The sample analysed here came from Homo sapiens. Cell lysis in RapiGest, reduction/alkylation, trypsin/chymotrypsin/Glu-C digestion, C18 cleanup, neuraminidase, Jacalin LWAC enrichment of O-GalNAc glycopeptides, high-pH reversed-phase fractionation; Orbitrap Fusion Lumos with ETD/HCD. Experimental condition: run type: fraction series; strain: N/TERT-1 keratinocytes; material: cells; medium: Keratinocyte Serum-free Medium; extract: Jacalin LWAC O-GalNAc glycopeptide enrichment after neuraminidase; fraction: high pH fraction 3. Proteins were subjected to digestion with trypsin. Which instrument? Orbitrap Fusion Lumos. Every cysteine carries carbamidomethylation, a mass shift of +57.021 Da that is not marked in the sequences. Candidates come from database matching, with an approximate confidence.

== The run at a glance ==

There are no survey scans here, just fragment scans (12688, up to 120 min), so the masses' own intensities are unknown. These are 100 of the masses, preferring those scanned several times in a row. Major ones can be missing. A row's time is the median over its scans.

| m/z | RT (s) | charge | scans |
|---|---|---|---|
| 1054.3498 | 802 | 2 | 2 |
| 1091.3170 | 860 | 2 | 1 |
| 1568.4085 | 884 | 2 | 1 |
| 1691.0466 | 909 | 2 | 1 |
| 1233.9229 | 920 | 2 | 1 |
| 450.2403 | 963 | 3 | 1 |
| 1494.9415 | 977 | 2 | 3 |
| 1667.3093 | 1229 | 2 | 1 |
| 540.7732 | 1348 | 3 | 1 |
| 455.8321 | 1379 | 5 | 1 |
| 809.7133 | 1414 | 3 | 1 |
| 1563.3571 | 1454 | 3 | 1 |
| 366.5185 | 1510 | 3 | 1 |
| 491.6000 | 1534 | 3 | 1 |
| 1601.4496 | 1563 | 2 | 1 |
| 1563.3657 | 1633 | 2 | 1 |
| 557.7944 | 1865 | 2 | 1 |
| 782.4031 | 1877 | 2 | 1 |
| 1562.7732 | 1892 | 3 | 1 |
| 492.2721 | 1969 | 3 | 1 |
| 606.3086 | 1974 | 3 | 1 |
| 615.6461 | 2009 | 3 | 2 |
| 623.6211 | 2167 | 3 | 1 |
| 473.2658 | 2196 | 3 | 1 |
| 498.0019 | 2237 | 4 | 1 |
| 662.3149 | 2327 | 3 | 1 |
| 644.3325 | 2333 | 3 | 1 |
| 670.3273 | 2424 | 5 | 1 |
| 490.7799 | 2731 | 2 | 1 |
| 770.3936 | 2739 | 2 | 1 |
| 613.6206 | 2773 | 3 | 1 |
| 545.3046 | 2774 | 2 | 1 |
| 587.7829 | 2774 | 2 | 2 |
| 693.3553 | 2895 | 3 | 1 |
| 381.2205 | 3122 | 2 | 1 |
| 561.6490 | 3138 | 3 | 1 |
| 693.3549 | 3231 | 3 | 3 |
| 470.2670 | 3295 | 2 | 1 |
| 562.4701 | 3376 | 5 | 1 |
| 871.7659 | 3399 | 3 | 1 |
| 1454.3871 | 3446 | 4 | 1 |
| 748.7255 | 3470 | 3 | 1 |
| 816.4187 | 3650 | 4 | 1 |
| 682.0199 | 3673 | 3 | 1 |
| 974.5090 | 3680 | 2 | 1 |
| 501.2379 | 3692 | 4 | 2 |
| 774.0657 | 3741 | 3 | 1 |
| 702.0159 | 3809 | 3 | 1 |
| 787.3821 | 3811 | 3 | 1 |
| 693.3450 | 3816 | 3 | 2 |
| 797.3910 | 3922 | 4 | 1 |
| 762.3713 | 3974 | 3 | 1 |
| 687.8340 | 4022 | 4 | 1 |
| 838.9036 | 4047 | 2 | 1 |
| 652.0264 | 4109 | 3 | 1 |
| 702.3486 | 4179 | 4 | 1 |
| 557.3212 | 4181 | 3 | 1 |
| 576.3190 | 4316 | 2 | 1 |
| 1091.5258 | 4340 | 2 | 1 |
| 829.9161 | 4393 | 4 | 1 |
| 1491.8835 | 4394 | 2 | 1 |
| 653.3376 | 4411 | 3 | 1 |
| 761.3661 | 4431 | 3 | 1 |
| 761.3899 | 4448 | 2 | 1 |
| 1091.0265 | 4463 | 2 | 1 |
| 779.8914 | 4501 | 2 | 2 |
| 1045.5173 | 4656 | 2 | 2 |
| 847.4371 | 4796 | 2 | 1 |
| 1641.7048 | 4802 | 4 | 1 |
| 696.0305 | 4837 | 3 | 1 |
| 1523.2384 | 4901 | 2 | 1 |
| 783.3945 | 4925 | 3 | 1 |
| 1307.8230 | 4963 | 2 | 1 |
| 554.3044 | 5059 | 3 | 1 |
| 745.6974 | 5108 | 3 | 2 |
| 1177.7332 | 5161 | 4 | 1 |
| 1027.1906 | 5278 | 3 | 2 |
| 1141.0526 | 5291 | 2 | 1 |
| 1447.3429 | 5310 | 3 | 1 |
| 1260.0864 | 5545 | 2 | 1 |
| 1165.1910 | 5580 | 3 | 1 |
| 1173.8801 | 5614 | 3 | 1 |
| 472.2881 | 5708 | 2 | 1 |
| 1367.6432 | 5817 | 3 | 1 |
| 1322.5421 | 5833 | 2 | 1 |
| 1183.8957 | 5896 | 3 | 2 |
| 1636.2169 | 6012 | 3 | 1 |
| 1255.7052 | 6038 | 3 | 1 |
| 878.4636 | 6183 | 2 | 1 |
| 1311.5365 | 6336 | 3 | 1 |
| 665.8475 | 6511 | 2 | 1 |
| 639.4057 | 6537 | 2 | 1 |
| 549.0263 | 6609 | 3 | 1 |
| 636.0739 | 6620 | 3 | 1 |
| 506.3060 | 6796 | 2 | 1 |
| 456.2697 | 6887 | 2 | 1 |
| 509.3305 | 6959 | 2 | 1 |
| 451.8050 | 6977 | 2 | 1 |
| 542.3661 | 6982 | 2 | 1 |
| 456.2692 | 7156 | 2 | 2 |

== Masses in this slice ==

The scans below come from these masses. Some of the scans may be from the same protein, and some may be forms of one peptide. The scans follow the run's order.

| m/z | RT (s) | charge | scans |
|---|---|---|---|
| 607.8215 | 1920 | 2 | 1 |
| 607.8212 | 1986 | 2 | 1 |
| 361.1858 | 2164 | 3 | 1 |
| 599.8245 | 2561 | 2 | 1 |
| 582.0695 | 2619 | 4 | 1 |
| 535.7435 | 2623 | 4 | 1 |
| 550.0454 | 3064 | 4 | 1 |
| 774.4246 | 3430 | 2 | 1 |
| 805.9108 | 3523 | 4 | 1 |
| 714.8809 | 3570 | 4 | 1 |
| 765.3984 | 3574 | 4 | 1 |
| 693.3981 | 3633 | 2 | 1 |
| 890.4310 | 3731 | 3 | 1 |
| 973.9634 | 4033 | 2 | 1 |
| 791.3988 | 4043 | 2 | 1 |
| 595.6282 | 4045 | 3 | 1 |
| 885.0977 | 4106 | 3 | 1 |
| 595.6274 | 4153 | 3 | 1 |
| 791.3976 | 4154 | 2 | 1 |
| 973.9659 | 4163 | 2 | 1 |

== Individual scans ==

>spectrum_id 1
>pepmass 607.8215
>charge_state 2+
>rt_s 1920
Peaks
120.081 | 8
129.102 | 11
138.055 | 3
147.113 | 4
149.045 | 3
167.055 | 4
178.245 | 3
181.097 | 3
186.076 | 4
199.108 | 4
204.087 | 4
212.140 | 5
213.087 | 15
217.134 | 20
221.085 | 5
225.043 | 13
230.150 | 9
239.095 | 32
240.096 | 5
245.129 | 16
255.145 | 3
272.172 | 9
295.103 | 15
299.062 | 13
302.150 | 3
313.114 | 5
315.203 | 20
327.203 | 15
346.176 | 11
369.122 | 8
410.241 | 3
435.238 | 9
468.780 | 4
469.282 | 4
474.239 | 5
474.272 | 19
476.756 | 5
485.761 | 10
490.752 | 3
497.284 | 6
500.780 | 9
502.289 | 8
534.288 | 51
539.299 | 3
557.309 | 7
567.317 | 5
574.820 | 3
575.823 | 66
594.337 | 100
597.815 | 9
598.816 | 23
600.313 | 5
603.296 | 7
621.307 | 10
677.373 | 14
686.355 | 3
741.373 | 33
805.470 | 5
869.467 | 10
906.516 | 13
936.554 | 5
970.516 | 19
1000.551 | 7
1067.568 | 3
Identified fragments:
y_2 +PR	272.172
y_4 +PQ	497.284
y_5 +P	594.337
y_6 +M[+15.9949]	741.373
y_7 +K	869.467
y_7++	435.238
y_8 +T	970.516
y_8++	485.761
y_9 +P	1067.568
y_9++	534.288
b_2 +FP	245.129
b_3 +T	346.176
b_4 +K	474.272
b_5 +M[+15.9949]	621.307
y_2-NH3	255.145
y_6-CH4SO	677.373
y_7-CH4SO	805.470
y_8-CH4SO	906.516
y_8-H2O++	476.756
y_9-CH4SO++	502.289
b_5-CH4SO	557.309
b_5-H2O	603.296
b_5-H2O++	302.150
a_2	217.134
precursor-CH4SO++	575.823
precursor-H2O++	598.816
int(PT-H2O)	181.097
int(PT)	199.108
int(TK-H2O)	212.140
int(TK)	230.150
int(PTK)	327.203
int(PTKM[+15.9949])	474.239
F immonium	120.081
Sequences that fit: {"FPTKM[+15.9949]PPQPR": 0.99}
Source protein: Matrix metalloproteinase-14 (MMP14, P50281)

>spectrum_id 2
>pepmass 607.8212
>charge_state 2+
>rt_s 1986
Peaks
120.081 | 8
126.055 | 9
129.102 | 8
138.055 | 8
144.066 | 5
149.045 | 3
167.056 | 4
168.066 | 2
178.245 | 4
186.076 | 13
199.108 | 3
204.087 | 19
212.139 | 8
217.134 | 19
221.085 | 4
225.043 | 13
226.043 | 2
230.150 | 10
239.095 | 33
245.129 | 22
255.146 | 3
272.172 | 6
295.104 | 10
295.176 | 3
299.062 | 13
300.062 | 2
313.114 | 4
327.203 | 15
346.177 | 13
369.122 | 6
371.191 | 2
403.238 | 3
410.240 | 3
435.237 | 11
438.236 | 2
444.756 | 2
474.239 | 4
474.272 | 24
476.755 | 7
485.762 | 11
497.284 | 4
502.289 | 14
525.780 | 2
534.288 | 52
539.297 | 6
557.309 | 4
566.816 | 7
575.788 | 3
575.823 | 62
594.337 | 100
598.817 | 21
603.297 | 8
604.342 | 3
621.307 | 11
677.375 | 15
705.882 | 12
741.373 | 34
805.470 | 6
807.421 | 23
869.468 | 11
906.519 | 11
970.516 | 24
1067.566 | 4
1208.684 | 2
Same precursor as scan 1. The peaks in common include that scan's y_5, y_6, y_7, y_7++, y_8, y_8++, y_9 and y_9++.
Identified fragments:
y_2 +PR	272.172
y_4 +PQ	497.284
y_5 +P	594.337
y_6 +M[+15.9949]	741.373
y_6++	371.191
y_7 +K	869.468
y_7++	435.237
y_8 +T	970.516
y_8++	485.762
y_9 +P	1067.566
y_9++	534.288
b_2 +FP	245.129
b_3 +T	346.177
b_4 +K	474.272
b_5 +M[+15.9949]	621.307
y_2-NH3	255.146
y_6-CH4SO	677.375
y_7-CH4SO	805.470
y_7-CH4SO++	403.238
y_8-CH4SO	906.519
y_8-H2O++	476.755
y_9-CH4SO++	502.289
b_5-CH4SO	557.309
b_5-H2O	603.297
a_2	217.134
precursor-CH4SO++	575.823
precursor-H2O++	598.817
int(PT)	199.108
int(TK-H2O)	212.139
int(TK)	230.150
int(PTK)	327.203
int(PTKM[+15.9949])	474.239
F immonium	120.081
Sequences that fit: {"FPTKM[+15.9949]PPQPR": 0.99}
Source protein: Matrix metalloproteinase-14 (MMP14, P50281)

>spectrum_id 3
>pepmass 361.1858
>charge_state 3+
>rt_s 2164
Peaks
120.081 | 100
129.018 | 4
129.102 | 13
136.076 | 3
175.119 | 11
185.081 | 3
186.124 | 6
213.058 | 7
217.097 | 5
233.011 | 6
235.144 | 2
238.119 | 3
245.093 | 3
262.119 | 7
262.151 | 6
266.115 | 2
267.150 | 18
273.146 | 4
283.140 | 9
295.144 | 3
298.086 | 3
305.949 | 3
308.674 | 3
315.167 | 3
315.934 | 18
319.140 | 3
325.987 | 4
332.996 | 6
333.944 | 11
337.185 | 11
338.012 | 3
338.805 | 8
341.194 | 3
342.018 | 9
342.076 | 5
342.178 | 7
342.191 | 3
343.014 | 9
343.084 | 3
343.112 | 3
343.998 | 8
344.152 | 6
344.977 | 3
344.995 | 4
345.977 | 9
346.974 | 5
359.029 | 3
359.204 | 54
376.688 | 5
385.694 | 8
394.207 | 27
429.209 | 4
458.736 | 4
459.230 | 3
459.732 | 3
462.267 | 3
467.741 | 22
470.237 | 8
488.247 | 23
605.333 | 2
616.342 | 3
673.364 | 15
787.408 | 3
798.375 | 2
Identified fragments:
y_1 +R	175.119
y_2 +S	262.151
y_3 +P	359.204
y_4 +E	488.247
y_5 +K	616.342
y_5++	308.674
y_6 +G	673.364
y_6++	337.185
y_7 +N	787.408
y_7++	394.207
y_8++ +F	467.741
b_2 +FF	295.144
y_3-H2O	341.194
y_3-NH3	342.178
y_4-H2O	470.237
y_7-NH3++	385.694
y_8-H2O++	458.736
y_8-NH3++	459.230
a_2	267.150
int(GK)	186.124
int(FN)	262.119
int(GKE)	315.167
int(FNG)	319.140
int(NGKE)	429.209
F immonium	120.081
Sequences that fit: {"FFNGKEPSR": 0.99}
Source protein: Endoplasmic reticulum chaperone BiP (HSPA5, P11021)

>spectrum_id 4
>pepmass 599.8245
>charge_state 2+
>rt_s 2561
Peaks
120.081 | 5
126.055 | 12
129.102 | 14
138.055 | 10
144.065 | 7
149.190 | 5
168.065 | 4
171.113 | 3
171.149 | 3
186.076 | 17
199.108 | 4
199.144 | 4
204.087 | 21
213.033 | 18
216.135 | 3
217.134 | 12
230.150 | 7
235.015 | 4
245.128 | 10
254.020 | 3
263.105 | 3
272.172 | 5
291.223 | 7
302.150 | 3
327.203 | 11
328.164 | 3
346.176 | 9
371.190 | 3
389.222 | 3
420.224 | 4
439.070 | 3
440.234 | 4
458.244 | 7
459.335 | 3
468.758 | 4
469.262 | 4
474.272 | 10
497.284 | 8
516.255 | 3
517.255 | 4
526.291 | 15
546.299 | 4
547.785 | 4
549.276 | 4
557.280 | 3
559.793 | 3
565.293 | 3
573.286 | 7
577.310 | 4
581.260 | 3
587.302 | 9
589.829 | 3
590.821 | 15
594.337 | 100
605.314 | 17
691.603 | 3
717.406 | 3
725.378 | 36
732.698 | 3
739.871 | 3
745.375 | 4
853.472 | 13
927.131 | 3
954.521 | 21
Relative to scan 2, the neutral mass is about 15.99 Da lighter. Shared peaks include that scan's b_2, b_3, b_4, y_2, y_4 and y_5. Shifted by that mass, divided by the ion's charge: that scan's b_5 to 605.314, y_6 to 725.378, y_7 to 853.472, y_8 to 954.521, y_9++ to 526.291.
Identified fragments:
y_2 +PR	272.172
y_4 +PQ	497.284
y_5 +P	594.337
y_6 +M	725.378
y_7 +K	853.472
y_8 +T	954.521
y_9++ +P	526.291
b_2 +FP	245.128
b_3 +T	346.176
b_4 +K	474.272
b_5 +M	605.314
y_5-NH3	577.310
y_8-H2O++	468.758
b_3-H2O	328.164
b_5-H2O	587.302
a_2	217.134
precursor-H2O++	590.821
int(PT-CO)	171.113
int(PT)	199.108
int(TK)	230.150
int(PTK)	327.203
int(PPQP)	420.224
int(PTKM)	458.244
F immonium	120.081
y_8-H2O++ isotope	469.262
Sequences that fit: {"FPTKMPPQPR": 0.99}
Source protein: Matrix metalloproteinase-14 (MMP14, P50281)

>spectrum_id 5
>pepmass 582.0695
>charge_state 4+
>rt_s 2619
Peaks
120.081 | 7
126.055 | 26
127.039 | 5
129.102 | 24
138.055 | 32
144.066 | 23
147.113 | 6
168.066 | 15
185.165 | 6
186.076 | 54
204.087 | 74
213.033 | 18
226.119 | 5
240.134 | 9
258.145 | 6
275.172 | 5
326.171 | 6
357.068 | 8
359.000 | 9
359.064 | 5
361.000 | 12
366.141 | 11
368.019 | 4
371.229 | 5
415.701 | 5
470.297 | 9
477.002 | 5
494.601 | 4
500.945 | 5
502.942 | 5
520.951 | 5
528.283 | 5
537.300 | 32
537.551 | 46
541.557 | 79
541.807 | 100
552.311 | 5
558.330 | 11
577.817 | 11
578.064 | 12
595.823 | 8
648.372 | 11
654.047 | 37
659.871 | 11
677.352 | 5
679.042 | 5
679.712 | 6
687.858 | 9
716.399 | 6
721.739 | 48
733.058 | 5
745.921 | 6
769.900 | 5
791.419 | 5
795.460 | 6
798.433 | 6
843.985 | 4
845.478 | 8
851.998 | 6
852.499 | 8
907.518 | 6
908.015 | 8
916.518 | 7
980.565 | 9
Identified fragments:
y_1 +K	147.113
y_2 +Q	275.172
y_10++	558.330
y_13++ +LFD	745.921
y_14++ +V	795.460
y_15++ +I	851.998
y_16++ +E	916.518
b_2 +KE	258.145
b_3 +I	371.229
b_4 +V	470.297
b_7 +LFD	845.478
b_16++	907.518
y_1-H2O	129.102
b_2-H2O	240.134
oxonium HexNAc fragment	138.055
oxonium HexNAc fragment	144.066
oxonium HexNAc-2H2O	168.066
oxonium HexNAc-H2O	186.076
oxonium HexNAc	204.087
oxonium HexHexNAc	366.141
Y1++++	541.557
Y0+++	654.047
Y1+++	721.739
Y0++	980.565
F immonium	120.081
Y1++++ isotope	541.807
y_15++ isotope	852.499
b_16++ isotope	908.015
Sequences that fit: {"KEIVLFDKPTRGTTVQK plus O-linked sugar of composition HexNAc1Hex1 (+365.132 Da), site not determined": 0.90}
Source protein: Divergent protein kinase domain 1A (DIPK1A, Q5T7M9)

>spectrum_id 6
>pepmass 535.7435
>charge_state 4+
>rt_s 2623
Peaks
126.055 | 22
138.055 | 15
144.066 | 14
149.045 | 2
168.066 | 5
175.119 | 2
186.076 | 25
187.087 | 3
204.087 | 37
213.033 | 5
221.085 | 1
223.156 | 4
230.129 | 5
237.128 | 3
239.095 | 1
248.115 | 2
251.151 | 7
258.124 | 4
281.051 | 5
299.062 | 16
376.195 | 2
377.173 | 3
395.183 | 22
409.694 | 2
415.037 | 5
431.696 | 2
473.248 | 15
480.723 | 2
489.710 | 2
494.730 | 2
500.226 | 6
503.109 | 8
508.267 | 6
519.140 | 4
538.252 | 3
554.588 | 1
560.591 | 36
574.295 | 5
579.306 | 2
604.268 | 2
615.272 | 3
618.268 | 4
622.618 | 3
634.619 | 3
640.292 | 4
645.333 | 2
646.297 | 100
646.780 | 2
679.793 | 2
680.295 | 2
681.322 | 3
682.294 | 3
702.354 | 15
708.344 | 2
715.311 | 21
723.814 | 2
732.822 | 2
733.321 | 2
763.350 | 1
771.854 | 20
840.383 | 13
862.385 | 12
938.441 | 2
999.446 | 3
Identified fragments:
y_1 +R	175.119
y_3 +SN	376.195
y_4 +P	473.248
y_4++	237.128
y_5 +T	574.295
y_6 +A	645.333
y_7 +G	702.354
y_8 +C	862.385
y_8++	431.696
y_9 +H	999.446
y_9++	500.226
y_11++ +TE	615.272
y_12++ +E	679.793
y_13++ +A	715.311
y_14++ +L	771.854
y_15++ +H	840.383
y_15+++	560.591
y_16+++ +W	622.618
b_2 +AW	258.124
b_3 +H	395.183
b_4 +L	508.267
b_5 +A	579.306
b_6 +E	708.344
b_8 +TE	938.441
b_9++ +H	538.252
b_10++ +C	618.268
b_11++ +G	646.780
b_12++ +A	682.294
b_13++ +T	732.822
b_3-H2O	377.173
b_13-H2O++	723.814
a_2	230.129
oxonium HexNAc fragment	138.055
oxonium HexNAc fragment	144.066
oxonium HexNAc-2H2O	168.066
oxonium HexNAc-H2O	186.076
oxonium HexNAc	204.087
Y0+++	646.297
int(HL-CO)	223.156
int(HL)	251.151
y_12++ isotope	680.295
b_13++ isotope	733.321
Sequences that fit: {"AWHLAETEHCGATPSNR, carrying O-linked sugar of composition HexNAc1 (+203.079 Da) at an undetermined site": 0.90}
Source protein: Tumor necrosis factor receptor superfamily member 3 (LTBR, P36941)

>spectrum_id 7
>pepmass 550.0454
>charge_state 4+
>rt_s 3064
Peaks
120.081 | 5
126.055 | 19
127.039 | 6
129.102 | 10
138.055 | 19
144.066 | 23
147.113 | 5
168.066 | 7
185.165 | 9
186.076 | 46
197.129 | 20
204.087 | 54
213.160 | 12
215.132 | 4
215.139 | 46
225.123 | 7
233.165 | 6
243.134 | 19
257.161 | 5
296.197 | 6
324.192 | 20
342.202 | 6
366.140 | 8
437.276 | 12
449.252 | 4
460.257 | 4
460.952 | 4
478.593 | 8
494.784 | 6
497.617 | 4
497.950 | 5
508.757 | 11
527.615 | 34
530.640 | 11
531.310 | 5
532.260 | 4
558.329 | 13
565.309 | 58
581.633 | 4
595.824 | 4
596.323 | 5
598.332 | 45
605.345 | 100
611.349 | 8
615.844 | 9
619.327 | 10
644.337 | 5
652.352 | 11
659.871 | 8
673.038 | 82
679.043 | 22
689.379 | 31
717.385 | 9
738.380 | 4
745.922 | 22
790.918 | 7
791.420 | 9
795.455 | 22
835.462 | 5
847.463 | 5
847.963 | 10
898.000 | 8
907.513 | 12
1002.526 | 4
Identified fragments:
y_1 +K	147.113
y_10++	558.329
y_11++ +D	615.844
y_12++ +F	689.379
y_13++ +L	745.922
y_13+++	497.617
y_14++ +V	795.455
y_14+++	530.640
b_2 +EI	243.134
b_3 +V	342.202
b_6 +LFD	717.385
y_1-H2O	129.102
y_2-H2O	257.161
b_2-H2O	225.123
b_3-H2O	324.192
b_4-H2O	437.276
a_2	215.139
oxonium HexNAc fragment	138.055
oxonium HexNAc fragment	144.066
oxonium HexNAc-2H2O	168.066
oxonium HexNAc-H2O	186.076
oxonium HexNAc	204.087
oxonium HexHexNAc	366.140
Y0+++	611.349
Y1+++	679.043
int(IV-CO)	185.165
int(IV)	213.160
F immonium	120.081
y_13+++ isotope	497.950
Sequences that fit: {"EIVLFDKPTRGTTVQK + O-linked sugar of composition HexNAc1Hex1 (+365.132 Da) (site open)": 0.90}
Source protein: Divergent protein kinase domain 1A (DIPK1A, Q5T7M9)

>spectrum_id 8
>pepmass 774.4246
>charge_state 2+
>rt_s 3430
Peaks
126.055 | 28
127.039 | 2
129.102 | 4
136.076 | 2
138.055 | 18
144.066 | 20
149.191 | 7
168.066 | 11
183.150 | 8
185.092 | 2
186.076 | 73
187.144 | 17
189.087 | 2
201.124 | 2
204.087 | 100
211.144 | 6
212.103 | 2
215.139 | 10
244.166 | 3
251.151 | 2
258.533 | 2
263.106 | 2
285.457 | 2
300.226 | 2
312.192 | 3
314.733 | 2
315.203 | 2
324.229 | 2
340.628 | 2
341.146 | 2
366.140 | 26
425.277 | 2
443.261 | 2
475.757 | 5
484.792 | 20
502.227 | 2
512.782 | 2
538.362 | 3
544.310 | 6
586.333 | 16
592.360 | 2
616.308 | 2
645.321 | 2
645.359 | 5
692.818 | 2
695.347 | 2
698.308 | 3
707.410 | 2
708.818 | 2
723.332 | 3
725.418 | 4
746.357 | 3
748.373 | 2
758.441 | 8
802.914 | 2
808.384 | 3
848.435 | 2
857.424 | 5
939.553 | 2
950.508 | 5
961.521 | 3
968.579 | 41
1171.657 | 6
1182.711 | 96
Identified fragments:
y_2 +PK	244.166
y_3 +A	315.203
y_4 +Q	443.261
y_5 +T	544.310
y_6 +T	645.359
y_7 +L	758.441
y_9 +PI	968.579
y_9++	484.792
b_2 +TL	215.139
b_3 +P	312.192
b_4 +I	425.277
b_5 +L	538.362
b_9	939.553
y_1-H2O	129.102
a_2	187.144
oxonium HexNAc fragment	138.055
oxonium HexNAc fragment	144.066
oxonium HexNAc-2H2O	168.066
oxonium HexNAc-H2O	186.076
oxonium HexNAc	204.087
oxonium HexHexNAc	366.140
Y0	1182.711
int(LP-CO)	183.150
int(LP)	211.144
int(LPI)	324.229
Sequences that fit: {"TLPILTTQAPK, carrying O-linked sugar of composition HexNAc1Hex1 (+365.132 Da) at an undetermined site": 0.90}
Source protein: Collagen alpha-1(XII) chain (COL12A1, Q99715)

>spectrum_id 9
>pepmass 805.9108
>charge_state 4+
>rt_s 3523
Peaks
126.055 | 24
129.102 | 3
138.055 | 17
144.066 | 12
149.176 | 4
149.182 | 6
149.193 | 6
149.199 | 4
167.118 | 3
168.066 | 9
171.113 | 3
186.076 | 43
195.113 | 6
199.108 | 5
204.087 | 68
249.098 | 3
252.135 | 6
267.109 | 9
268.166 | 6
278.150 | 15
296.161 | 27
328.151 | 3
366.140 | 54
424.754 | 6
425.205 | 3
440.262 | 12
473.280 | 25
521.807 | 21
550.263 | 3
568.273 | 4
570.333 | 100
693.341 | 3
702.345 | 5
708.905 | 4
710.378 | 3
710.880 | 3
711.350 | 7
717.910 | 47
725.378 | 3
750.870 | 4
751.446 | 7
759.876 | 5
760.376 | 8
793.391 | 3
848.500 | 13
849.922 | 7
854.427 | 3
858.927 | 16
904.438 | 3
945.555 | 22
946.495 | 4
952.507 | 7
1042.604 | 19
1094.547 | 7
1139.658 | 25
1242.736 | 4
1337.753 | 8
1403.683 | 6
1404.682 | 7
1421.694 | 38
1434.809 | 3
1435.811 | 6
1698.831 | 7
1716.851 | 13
Identified fragments:
y_4	440.262
y_7 +PTI	751.446
y_8 +P	848.500
y_8++	424.754
y_9 +P	945.555
y_9++	473.280
y_10 +P	1042.604
y_10++	521.807
y_11 +P	1139.658
y_11++	570.333
y_13 +PT	1337.753
y_14 +P	1434.809
y_14++	717.910
b_2 +EH	267.109
b_5 +TTV	568.273
b_10	1094.547
b_13 +PTE	1421.694
b_13++	711.350
b_14++ +P	759.876
b_16 +PT	1716.851
b_16++	858.927
y_14-H2O++	708.905
b_2-H2O	249.098
b_5-H2O	550.263
b_13-H2O	1403.683
b_14-H2O++	750.870
b_16-H2O	1698.831
b_16-H2O++	849.922
oxonium HexNAc fragment	138.055
oxonium HexNAc fragment	144.066
oxonium HexNAc-2H2O	168.066
oxonium HexNAc-H2O	186.076
oxonium HexNAc	204.087
oxonium HexHexNAc	366.140
Y0+++	952.507
int(PP-CO)	167.118
int(PT-CO)	171.113
int(PP)	195.113
int(PT)	199.108
int(PPT-H2O)	278.150
int(PPT)	296.161
int(PTE)	328.151
int(PTEP)	425.205
b_14++ isotope	760.376
b_13-H2O isotope	1404.682
Sequences that fit: {"EHTTVKPTEAPTEPPTPPPPPTIPPAR, carrying O-linked sugar of composition HexNAc1Hex1 (+365.132 Da) at an undetermined site": 0.90}
Source protein: Collagen alpha-1(XII) chain (COL12A1, Q99715)

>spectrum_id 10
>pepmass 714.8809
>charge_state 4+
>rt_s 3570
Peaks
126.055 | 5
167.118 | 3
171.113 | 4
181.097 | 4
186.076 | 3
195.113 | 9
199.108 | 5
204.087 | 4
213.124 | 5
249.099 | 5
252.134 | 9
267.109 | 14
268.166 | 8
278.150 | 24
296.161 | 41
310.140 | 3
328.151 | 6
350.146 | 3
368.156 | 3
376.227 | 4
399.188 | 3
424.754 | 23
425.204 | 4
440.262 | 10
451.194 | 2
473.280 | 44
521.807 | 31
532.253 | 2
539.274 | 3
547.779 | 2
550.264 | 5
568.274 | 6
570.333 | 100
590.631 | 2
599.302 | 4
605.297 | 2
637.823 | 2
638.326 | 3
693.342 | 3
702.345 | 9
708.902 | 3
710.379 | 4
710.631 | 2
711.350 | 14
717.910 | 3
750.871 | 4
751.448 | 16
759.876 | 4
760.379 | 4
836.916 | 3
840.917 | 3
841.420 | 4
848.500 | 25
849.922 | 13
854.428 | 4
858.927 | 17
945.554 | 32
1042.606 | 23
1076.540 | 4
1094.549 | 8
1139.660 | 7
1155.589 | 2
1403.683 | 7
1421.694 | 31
Identified fragments:
y_4	440.262
y_7 +PTI	751.448
y_7++	376.227
y_8 +P	848.500
y_8++	424.754
y_9 +P	945.554
y_9++	473.280
y_10 +P	1042.606
y_10++	521.807
y_11 +P	1139.660
y_11++	570.333
y_14++ +PPT	717.910
b_2 +EH	267.109
b_3 +T	368.156
b_5 +TV	568.274
b_10	1094.549
b_10++	547.779
b_13 +PTE	1421.694
b_13++	711.350
b_14++ +P	759.876
b_15+++ +P	539.274
b_16++ +T	858.927
y_14-H2O++	708.902
b_2-H2O	249.099
b_3-H2O	350.146
b_4-H2O	451.194
b_5-H2O	550.264
b_10-H2O	1076.540
b_12-H2O++	637.823
b_13-H2O	1403.683
b_14-H2O++	750.871
b_16-H2O++	849.922
precursor-NH3++++	710.379
int(PP-CO)	167.118
int(PT-CO)	171.113
int(PT-H2O)	181.097
int(PP)	195.113
int(PT)	199.108
int(PPT-H2O)	278.150
int(PPT)	296.161
int(PTE-H2O)	310.140
int(PTE)	328.151
int(PTEA)	399.188
int(PTEP)	425.204
b_12-H2O++ isotope	638.326
precursor-NH3++++ isotope	710.631
b_14++ isotope	760.379
Sequences that fit: {"EHTTVKPTEAPTEPPTPPPPPTIPPAR isolated at M+1": 0.99}
Source protein: Collagen alpha-1(XII) chain (COL12A1, Q99715)

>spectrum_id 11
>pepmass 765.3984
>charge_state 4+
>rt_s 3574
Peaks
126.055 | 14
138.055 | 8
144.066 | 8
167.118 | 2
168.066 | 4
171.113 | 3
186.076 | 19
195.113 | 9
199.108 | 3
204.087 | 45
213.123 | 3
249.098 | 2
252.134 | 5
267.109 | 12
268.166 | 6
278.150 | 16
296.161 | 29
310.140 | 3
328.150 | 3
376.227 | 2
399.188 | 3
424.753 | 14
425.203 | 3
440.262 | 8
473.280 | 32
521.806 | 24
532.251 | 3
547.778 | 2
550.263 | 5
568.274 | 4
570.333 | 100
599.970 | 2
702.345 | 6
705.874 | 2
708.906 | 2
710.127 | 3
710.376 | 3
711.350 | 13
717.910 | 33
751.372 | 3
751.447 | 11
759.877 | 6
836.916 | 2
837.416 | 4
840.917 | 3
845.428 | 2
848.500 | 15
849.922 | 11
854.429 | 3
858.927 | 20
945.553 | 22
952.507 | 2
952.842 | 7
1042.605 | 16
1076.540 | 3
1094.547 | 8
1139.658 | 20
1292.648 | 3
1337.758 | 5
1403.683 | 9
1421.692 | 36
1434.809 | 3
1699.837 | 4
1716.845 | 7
Identified fragments:
y_4	440.262
y_7 +PTI	751.447
y_7++	376.227
y_8 +P	848.500
y_8++	424.753
y_9 +P	945.553
y_9++	473.280
y_10 +P	1042.605
y_10++	521.806
y_11 +P	1139.658
y_11++	570.333
y_13 +PT	1337.758
y_14 +P	1434.809
y_14++	717.910
b_2 +EH	267.109
b_5 +TTV	568.274
b_10	1094.547
b_10++	547.778
b_12 +PT	1292.648
b_13 +E	1421.692
b_13++	711.350
b_14++ +P	759.877
b_16 +PT	1716.845
b_16++	858.927
y_14-H2O++	708.906
b_2-H2O	249.098
b_5-H2O	550.263
b_10-H2O	1076.540
b_13-H2O	1403.683
b_16-H2O++	849.922
oxonium HexNAc fragment	138.055
oxonium HexNAc fragment	144.066
oxonium HexNAc-2H2O	168.066
oxonium HexNAc-H2O	186.076
oxonium HexNAc	204.087
Y0+++	952.507
int(PP-CO)	167.118
int(PT-CO)	171.113
int(PP)	195.113
int(PT)	199.108
int(PPT-H2O)	278.150
int(PPT)	296.161
int(PTE-H2O)	310.140
int(PTE)	328.150
int(PTEA)	399.188
int(PTEP)	425.203
Y0+++ isotope	952.842
Sequences that fit: {"EHTTVKPTEAPTEPPTPPPPPTIPPAR plus O-linked sugar of composition HexNAc1 (+203.079 Da), site not determined": 0.90}
Source protein: Collagen alpha-1(XII) chain (COL12A1, Q99715)

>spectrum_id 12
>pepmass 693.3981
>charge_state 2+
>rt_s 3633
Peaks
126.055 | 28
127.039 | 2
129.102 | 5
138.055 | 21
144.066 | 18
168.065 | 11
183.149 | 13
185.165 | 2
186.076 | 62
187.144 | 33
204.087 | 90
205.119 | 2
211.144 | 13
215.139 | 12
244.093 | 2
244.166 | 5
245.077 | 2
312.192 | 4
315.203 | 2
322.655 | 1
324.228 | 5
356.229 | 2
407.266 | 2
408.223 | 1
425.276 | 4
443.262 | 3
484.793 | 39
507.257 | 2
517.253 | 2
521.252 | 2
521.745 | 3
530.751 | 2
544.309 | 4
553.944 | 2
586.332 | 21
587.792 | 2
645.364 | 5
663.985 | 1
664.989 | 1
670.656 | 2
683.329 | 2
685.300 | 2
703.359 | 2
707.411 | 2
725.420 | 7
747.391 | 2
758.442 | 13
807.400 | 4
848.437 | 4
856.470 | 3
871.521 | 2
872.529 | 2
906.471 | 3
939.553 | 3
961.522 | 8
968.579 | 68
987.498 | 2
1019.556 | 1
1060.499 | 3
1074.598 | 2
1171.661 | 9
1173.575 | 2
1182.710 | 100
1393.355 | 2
Identified fragments:
y_2 +PK	244.166
y_3 +A	315.203
y_4 +Q	443.262
y_5 +T	544.309
y_6 +T	645.364
y_7 +L	758.442
y_8 +I	871.521
y_9 +P	968.579
y_9++	484.793
b_2 +TL	215.139
b_3 +P	312.192
b_4 +I	425.276
b_9	939.553
y_1-H2O	129.102
b_4-H2O	407.266
a_2	187.144
oxonium HexNAc fragment	138.055
oxonium HexNAc fragment	144.066
oxonium HexNAc-2H2O	168.065
oxonium HexNAc-H2O	186.076
oxonium HexNAc	204.087
Y0	1182.710
int(LP-CO)	183.149
int(LP)	211.144
int(LPI)	324.228
Sequences that fit: {"TLPILTTQAPK, carrying O-linked sugar of composition HexNAc1 (+203.079 Da) at an undetermined site": 0.90}
Source protein: Collagen alpha-1(XII) chain (COL12A1, Q99715)

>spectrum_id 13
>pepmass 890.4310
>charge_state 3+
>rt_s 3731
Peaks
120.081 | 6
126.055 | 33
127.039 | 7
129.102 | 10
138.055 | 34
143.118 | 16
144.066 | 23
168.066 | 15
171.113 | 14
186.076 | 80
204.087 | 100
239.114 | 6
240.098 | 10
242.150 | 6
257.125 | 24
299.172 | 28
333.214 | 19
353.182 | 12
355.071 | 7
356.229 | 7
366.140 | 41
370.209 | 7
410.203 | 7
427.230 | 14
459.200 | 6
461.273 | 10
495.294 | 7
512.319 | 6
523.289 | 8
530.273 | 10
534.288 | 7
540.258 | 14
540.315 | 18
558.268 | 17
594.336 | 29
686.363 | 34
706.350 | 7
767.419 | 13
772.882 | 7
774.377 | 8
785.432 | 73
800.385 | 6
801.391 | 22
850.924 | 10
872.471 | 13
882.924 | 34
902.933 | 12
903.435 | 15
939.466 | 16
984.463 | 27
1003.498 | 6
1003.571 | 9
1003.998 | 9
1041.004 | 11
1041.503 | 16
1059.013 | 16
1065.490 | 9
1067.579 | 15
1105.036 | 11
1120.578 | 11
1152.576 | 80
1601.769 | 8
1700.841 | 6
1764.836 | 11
Identified fragments:
y_5	594.336
y_9++	534.288
y_14++	772.882
y_15 +G	1601.769
y_15++	801.391
y_16 +Y	1764.836
y_16++	882.924
y_17++ +L	939.466
y_18++ +Q	1003.498
b_2 +GI	171.113
b_3 +Q	299.172
b_4 +Q	427.230
b_5 +L	540.315
y_9-CH4SO	1003.571
y_16-CH4SO	1700.841
y_16-CH4SO++	850.924
y_19-NH3++	1059.013
b_4-NH3	410.203
b_5-NH3	523.289
a_2	143.118
a_5	512.319
oxonium HexNAc fragment	138.055
oxonium HexNAc fragment	144.066
oxonium HexNAc-2H2O	168.066
oxonium HexNAc-H2O	186.076
oxonium HexNAc	204.087
oxonium HexHexNAc	366.140
Y0++	1152.576
int(IQ)	242.150
int(QQ)	257.125
int(IQQ)	370.209
F immonium	120.081
y_18++ isotope	1003.998
Sequences that fit: {"GIQQLYGGESGFPTKM[+15.9949]PPQPR with O-linked sugar of composition HexNAc1Hex1 (+365.132 Da); the site is not settled": 0.90}
Source protein: Matrix metalloproteinase-14 (MMP14, P50281)

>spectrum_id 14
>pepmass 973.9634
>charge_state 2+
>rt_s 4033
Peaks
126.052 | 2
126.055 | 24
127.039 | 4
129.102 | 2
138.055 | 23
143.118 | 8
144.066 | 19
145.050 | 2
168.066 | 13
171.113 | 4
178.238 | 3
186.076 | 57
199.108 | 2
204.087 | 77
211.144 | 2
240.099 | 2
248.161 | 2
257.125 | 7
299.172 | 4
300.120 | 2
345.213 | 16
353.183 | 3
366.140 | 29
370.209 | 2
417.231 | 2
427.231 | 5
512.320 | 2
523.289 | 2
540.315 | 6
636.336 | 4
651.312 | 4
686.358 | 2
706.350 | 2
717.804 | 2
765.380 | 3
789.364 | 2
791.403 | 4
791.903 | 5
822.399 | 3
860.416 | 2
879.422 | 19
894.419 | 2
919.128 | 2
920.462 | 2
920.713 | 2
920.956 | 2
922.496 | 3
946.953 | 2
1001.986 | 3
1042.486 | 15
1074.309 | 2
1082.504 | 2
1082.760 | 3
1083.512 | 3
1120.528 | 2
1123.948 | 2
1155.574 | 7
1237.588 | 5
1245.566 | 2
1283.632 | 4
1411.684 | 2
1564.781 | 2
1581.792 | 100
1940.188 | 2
Identified fragments:
y_2 +TK	248.161
y_3 +P	345.213
y_6 +SGF	636.336
y_7 +E	765.380
y_8 +G	822.399
y_9 +G	879.422
y_10 +Y	1042.486
y_11 +L	1155.574
y_12 +Q	1283.632
y_13 +Q	1411.684
y_13++	706.350
b_2 +GI	171.113
b_3 +Q	299.172
b_4 +Q	427.231
b_5 +L	540.315
b_12	1237.588
y_1-H2O	129.102
b_5-NH3	523.289
b_6-NH3	686.358
a_2	143.118
a_5	512.320
oxonium HexNAc fragment	138.055
oxonium HexNAc fragment	144.066
oxonium HexNAc-2H2O	168.066
oxonium HexNAc-H2O	186.076
oxonium HexNAc	204.087
oxonium HexHexNAc	366.140
Y0++	791.403
Y0	1581.792
int(PT)	199.108
int(QQ)	257.125
int(IQQ)	370.209
Y0++ isotope	791.903
Sequences that fit: {"GIQQLYGGESGFPTK and O-linked sugar of composition HexNAc1Hex1 (+365.132 Da), position not fixed by the fragments": 0.90}
Source protein: Matrix metalloproteinase-14 (MMP14, P50281)

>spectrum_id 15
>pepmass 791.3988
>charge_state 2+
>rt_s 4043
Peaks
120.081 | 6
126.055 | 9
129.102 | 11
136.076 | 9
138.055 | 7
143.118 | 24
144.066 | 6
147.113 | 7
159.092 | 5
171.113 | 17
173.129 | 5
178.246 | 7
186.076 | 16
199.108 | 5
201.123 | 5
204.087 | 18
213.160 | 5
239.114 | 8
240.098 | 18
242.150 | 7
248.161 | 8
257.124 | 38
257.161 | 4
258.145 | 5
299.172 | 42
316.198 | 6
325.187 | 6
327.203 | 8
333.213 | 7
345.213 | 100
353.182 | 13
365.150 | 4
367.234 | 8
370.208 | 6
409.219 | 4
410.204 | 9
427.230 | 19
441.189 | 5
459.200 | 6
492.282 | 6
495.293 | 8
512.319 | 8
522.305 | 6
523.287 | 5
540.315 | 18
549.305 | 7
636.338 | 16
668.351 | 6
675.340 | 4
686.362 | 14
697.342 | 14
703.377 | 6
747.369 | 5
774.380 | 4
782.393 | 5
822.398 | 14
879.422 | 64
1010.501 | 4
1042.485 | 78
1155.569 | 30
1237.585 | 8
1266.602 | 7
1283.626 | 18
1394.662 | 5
Identified fragments:
y_1 +K	147.113
y_2 +T	248.161
y_3 +P	345.213
y_4 +F	492.282
y_5 +G	549.305
y_6 +S	636.338
y_8 +GE	822.398
y_9 +G	879.422
y_10 +Y	1042.485
y_11 +L	1155.569
y_12 +Q	1283.626
b_2 +GI	171.113
b_3 +Q	299.172
b_4 +Q	427.230
b_5 +L	540.315
b_6 +Y	703.377
b_12	1237.585
y_1-H2O	129.102
y_3-H2O	327.203
y_7-H2O	747.369
y_12-NH3	1266.602
y_13-NH3	1394.662
y_13-H2O++	697.342
b_4-H2O	409.219
b_4-NH3	410.204
b_5-H2O	522.305
b_5-NH3	523.287
a_2	143.118
a_5	512.319
precursor-H2O++	782.393
int(PT)	199.108
int(IQ)	242.150
int(QQ)	257.124
int(IQQ)	370.208
F immonium	120.081
Y immonium	136.076
Sequences that fit: {"GIQQLYGGESGFPTK": 0.99}
Source protein: Matrix metalloproteinase-14 (MMP14, P50281)

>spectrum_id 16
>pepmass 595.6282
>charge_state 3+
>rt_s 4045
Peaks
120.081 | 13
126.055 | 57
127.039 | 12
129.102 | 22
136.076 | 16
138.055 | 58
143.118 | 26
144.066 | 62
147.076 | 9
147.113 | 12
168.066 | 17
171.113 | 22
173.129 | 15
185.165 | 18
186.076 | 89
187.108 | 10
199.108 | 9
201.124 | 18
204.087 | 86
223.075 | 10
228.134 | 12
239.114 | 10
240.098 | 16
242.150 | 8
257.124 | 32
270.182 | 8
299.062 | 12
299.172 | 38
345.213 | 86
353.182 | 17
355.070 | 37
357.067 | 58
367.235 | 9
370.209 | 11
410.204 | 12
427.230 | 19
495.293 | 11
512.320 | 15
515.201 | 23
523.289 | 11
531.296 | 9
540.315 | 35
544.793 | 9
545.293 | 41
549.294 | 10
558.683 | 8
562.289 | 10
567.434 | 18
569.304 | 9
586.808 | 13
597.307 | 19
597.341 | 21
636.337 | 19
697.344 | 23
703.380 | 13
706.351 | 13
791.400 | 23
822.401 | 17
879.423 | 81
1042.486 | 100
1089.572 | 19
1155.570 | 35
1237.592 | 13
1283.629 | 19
Identified fragments:
y_1 +K	147.113
y_3 +PT	345.213
y_6 +SGF	636.337
y_8 +GE	822.401
y_9 +G	879.423
y_10 +Y	1042.486
y_11 +L	1155.570
y_12 +Q	1283.629
y_13++ +Q	706.351
b_2 +GI	171.113
b_3 +Q	299.172
b_4 +Q	427.230
b_5 +L	540.315
b_6 +Y	703.380
b_12	1237.592
y_1-H2O	129.102
y_5-H2O	531.296
y_13-H2O++	697.344
b_4-NH3	410.204
b_5-NH3	523.289
a_2	143.118
a_5	512.320
oxonium HexNAc fragment	138.055
oxonium HexNAc fragment	144.066
oxonium HexNAc-2H2O	168.066
oxonium HexNAc-H2O	186.076
oxonium HexNAc	204.087
Y0++	791.400
int(PT)	199.108
int(IQ)	242.150
int(QQ)	257.124
int(IQQ)	370.209
F immonium	120.081
Y immonium	136.076
Sequences that fit: {"GIQQLYGGESGFPTK plus O-linked sugar of composition HexNAc1 (+203.079 Da), site not determined": 0.90}
Source protein: Matrix metalloproteinase-14 (MMP14, P50281)

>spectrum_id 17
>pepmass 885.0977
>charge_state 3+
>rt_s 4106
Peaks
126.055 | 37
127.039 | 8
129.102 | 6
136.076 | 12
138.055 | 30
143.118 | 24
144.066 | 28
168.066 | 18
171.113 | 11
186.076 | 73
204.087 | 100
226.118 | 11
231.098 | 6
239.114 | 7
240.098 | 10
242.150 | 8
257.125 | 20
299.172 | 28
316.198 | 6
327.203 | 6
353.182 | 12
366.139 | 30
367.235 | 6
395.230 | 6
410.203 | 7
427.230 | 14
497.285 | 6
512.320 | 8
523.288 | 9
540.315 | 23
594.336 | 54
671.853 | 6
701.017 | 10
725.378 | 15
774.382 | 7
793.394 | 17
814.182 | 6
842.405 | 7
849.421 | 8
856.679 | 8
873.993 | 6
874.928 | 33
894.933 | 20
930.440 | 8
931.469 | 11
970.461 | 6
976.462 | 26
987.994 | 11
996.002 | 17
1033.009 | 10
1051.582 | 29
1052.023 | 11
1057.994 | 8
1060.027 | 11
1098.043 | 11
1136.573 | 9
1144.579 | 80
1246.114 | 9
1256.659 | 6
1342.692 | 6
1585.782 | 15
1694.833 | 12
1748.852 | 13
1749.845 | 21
Identified fragments:
y_4	497.285
y_5 +P	594.336
y_6 +M	725.378
y_9 +PTK	1051.582
y_12 +SGF	1342.692
y_12++	671.853
y_15 +GGE	1585.782
y_15++	793.394
y_16 +Y	1748.852
y_16++	874.928
y_17++ +L	931.469
b_2 +GI	171.113
b_3 +Q	299.172
b_4 +Q	427.230
b_5 +L	540.315
b_16	1694.833
b_4-NH3	410.203
b_5-NH3	523.288
a_2	143.118
a_5	512.320
oxonium HexNAc fragment	138.055
oxonium HexNAc fragment	144.066
oxonium HexNAc-2H2O	168.066
oxonium HexNAc-H2O	186.076
oxonium HexNAc	204.087
oxonium HexHexNAc	366.139
Y0++	1144.579
Y1++	1246.114
int(PQ)	226.118
int(IQ)	242.150
int(QQ)	257.125
int(PTK)	327.203
Y immonium	136.076
y_16 isotope	1749.845
Sequences that fit: {"GIQQLYGGESGFPTKMPPQPR with O-linked sugar of composition HexNAc1Hex1 (+365.132 Da); the site is not settled": 0.90}
Source protein: Matrix metalloproteinase-14 (MMP14, P50281)

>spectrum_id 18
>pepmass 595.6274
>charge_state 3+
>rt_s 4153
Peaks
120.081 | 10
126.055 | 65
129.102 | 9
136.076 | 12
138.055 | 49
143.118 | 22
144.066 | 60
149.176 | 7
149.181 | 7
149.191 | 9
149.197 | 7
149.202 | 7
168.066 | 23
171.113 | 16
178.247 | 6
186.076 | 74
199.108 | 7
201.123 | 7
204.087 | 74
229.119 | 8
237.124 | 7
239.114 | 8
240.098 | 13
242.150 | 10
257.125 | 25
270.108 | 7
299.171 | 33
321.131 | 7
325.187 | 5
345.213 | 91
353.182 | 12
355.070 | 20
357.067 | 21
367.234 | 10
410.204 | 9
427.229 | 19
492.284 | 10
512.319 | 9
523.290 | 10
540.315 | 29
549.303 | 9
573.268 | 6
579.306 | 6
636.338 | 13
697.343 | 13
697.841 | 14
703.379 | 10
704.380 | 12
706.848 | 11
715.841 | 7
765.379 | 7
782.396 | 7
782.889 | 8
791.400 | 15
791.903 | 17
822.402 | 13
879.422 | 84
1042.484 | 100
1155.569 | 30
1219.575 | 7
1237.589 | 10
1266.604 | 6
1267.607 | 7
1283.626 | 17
Identified fragments:
y_3 +PTK	345.213
y_4 +F	492.284
y_5 +G	549.303
y_6 +S	636.338
y_7 +E	765.379
y_8 +G	822.402
y_9 +G	879.422
y_10 +Y	1042.484
y_11 +L	1155.569
y_12 +Q	1283.626
b_2 +GI	171.113
b_3 +Q	299.171
b_4 +Q	427.229
b_5 +L	540.315
b_6 +Y	703.379
b_12	1237.589
y_1-H2O	129.102
y_12-NH3	1266.604
y_13-H2O++	697.343
b_4-NH3	410.204
b_5-NH3	523.290
b_12-H2O	1219.575
a_2	143.118
a_5	512.319
oxonium HexNAc fragment	138.055
oxonium HexNAc fragment	144.066
oxonium HexNAc-2H2O	168.066
oxonium HexNAc-H2O	186.076
oxonium HexNAc	204.087
Y0++	791.400
int(PT)	199.108
int(IQ)	242.150
int(QQ)	257.125
F immonium	120.081
Y immonium	136.076
y_13-H2O++ isotope	697.841
Y0++ isotope	791.903
y_12-NH3 isotope	1267.607
Sequences that fit: {"GIQQLYGGESGFPTK, carrying O-linked sugar of composition HexNAc1 (+203.079 Da) at an undetermined site": 0.90}
Source protein: Matrix metalloproteinase-14 (MMP14, P50281)

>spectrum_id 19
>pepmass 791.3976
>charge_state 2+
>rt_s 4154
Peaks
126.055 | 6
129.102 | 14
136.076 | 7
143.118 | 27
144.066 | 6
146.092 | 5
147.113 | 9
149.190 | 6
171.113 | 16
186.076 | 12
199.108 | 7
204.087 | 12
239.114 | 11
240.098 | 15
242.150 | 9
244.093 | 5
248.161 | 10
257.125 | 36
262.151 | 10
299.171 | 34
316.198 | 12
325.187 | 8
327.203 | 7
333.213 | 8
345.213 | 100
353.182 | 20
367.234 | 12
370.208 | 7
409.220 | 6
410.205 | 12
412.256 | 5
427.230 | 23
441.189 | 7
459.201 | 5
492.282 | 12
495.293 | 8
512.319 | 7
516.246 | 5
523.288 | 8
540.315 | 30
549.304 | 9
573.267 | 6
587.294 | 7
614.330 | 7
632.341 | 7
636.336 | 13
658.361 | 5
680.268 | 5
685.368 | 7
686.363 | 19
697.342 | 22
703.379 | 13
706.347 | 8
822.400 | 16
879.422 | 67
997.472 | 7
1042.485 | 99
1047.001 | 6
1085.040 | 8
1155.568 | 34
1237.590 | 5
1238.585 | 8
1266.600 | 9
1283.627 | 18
Same precursor as scan 15, but 2 min later. Recurring here: that scan's y_4, y_5, y_6, y_8, y_9, y_10, y_11 and y_12.
Identified fragments:
y_1 +K	147.113
y_2 +T	248.161
y_3 +P	345.213
y_4 +F	492.282
y_5 +G	549.304
y_6 +S	636.336
y_8 +GE	822.400
y_9 +G	879.422
y_10 +Y	1042.485
y_11 +L	1155.568
y_12 +Q	1283.627
y_13++ +Q	706.347
b_2 +GI	171.113
b_3 +Q	299.171
b_4 +Q	427.230
b_5 +L	540.315
b_6 +Y	703.379
b_12	1237.590
y_1-H2O	129.102
y_3-H2O	327.203
y_12-NH3	1266.600
y_13-H2O++	697.342
b_4-H2O	409.220
b_4-NH3	410.205
b_5-NH3	523.288
b_6-H2O	685.368
a_2	143.118
a_5	512.319
int(PT)	199.108
int(IQ)	242.150
int(GGE)	244.093
int(QQ)	257.125
int(IQQ)	370.208
Y immonium	136.076
b_12 isotope	1238.585
Sequences that fit: {"GIQQLYGGESGFPTK": 0.99}
Source protein: Matrix metalloproteinase-14 (MMP14, P50281)

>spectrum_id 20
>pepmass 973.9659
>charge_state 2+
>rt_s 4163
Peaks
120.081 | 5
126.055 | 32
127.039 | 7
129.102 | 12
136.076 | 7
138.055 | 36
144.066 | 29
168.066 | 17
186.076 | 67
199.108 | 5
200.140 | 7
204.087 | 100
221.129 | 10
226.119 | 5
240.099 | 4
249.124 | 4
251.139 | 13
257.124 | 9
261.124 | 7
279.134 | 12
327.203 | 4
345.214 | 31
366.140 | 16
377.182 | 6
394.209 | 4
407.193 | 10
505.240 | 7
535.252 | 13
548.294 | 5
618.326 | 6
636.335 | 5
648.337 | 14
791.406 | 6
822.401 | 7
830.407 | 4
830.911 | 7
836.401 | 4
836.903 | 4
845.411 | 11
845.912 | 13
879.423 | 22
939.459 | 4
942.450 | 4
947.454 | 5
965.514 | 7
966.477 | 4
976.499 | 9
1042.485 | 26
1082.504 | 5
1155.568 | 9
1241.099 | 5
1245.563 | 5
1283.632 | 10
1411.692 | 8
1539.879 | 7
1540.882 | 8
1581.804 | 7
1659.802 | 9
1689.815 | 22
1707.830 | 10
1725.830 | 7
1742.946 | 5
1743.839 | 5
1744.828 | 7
Identified fragments:
y_3 +PTK	345.214
y_6 +SGF	636.335
y_8 +GE	822.401
y_9 +G	879.423
y_10 +Y	1042.485
y_11 +L	1155.568
y_12 +Q	1283.632
y_13 +Q	1411.692
y_1-H2O	129.102
y_3-H2O	327.203
y_6-H2O	618.326
oxonium HexNAc fragment	138.055
oxonium HexNAc fragment	144.066
oxonium HexNAc-2H2O	168.066
oxonium HexNAc-H2O	186.076
oxonium HexNAc	204.087
oxonium HexHexNAc	366.140
Y0++	791.406
Y0	1581.804
int(PT)	199.108
int(QQ)	257.124
F immonium	120.081
Y immonium	136.076
Sequences that fit: {"GIQQLYGGESGFPTK, carrying O-linked sugar of composition HexNAc1Hex1 (+365.132 Da) at an undetermined site": 0.90}
Source protein: Matrix metalloproteinase-14 (MMP14, P50281)

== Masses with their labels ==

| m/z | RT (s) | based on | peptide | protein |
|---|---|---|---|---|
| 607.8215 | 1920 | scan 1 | FPTKM[+15.9949]PPQPR | MMP14 |
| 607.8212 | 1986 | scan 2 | FPTKM[+15.9949]PPQPR | MMP14 |
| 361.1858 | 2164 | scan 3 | FFNGKEPSR | HSPA5 |
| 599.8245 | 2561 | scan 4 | FPTKMPPQPR | MMP14 |
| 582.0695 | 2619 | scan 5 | KEIVLFDKPTRGTTVQK, carrying O-linked sugar of composition HexNAc1Hex1 (+365.132 Da) at an undetermined site | DIPK1A |
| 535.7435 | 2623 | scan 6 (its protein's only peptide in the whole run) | AWHLAETEHCGATPSNR and O-linked sugar of composition HexNAc1 (+203.079 Da), position not fixed by the fragments | LTBR (rests on one peptide) |
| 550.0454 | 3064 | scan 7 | EIVLFDKPTRGTTVQK + O-linked sugar of composition HexNAc1Hex1 (+365.132 Da) (site open) | DIPK1A |
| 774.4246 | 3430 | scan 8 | TLPILTTQAPK and O-linked sugar of composition HexNAc1Hex1 (+365.132 Da), position not fixed by the fragments | COL12A1 |
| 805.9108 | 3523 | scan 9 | EHTTVKPTEAPTEPPTPPPPPTIPPAR with O-linked sugar of composition HexNAc1Hex1 (+365.132 Da) (unlocalised) | COL12A1 |
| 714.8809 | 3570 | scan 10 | EHTTVKPTEAPTEPPTPPPPPTIPPAR isolated at M+1 | COL12A1 |
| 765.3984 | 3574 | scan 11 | EHTTVKPTEAPTEPPTPPPPPTIPPAR and O-linked sugar of composition HexNAc1 (+203.079 Da), position not fixed by the fragments | COL12A1 |
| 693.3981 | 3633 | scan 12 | TLPILTTQAPK + O-linked sugar of composition HexNAc1 (+203.079 Da) (site open) | COL12A1 |
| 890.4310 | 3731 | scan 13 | GIQQLYGGESGFPTKM[+15.9949]PPQPR, carrying O-linked sugar of composition HexNAc1Hex1 (+365.132 Da) at an undetermined site | MMP14 |
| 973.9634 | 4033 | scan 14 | GIQQLYGGESGFPTK + O-linked sugar of composition HexNAc1Hex1 (+365.132 Da) (site open) | MMP14 |
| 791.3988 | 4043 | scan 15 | GIQQLYGGESGFPTK | MMP14 |
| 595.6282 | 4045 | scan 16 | GIQQLYGGESGFPTK with O-linked sugar of composition HexNAc1 (+203.079 Da) (unlocalised) | MMP14 |
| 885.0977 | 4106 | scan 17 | GIQQLYGGESGFPTKMPPQPR with O-linked sugar of composition HexNAc1Hex1 (+365.132 Da); the site is not settled | MMP14 |
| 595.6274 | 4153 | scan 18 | GIQQLYGGESGFPTK with O-linked sugar of composition HexNAc1 (+203.079 Da); the site is not settled | MMP14 |
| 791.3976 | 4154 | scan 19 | GIQQLYGGESGFPTK | MMP14 |
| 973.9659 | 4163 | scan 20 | GIQQLYGGESGFPTK + O-linked sugar of composition HexNAc1Hex1 (+365.132 Da) (site open) | MMP14 |

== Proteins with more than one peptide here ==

- Scans 1, 2, 4, 13, 14, 15, 16, 17, 18, 19 and 20: 3 peptides of Matrix metalloproteinase-14 (MMP14, P50281). These scans cover residues 278-298 of its 582 residues.
- Scans 5 and 7: 2 peptides of Divergent protein kinase domain 1A (DIPK1A, Q5T7M9). These scans cover residues 132-148 of its 428 residues.
- Scans 8, 9, 10, 11 and 12: 2 peptides of Collagen alpha-1(XII) chain (COL12A1, Q99715). These scans cover residues 1743-1753 and 2288-2314 of its 3063 residues.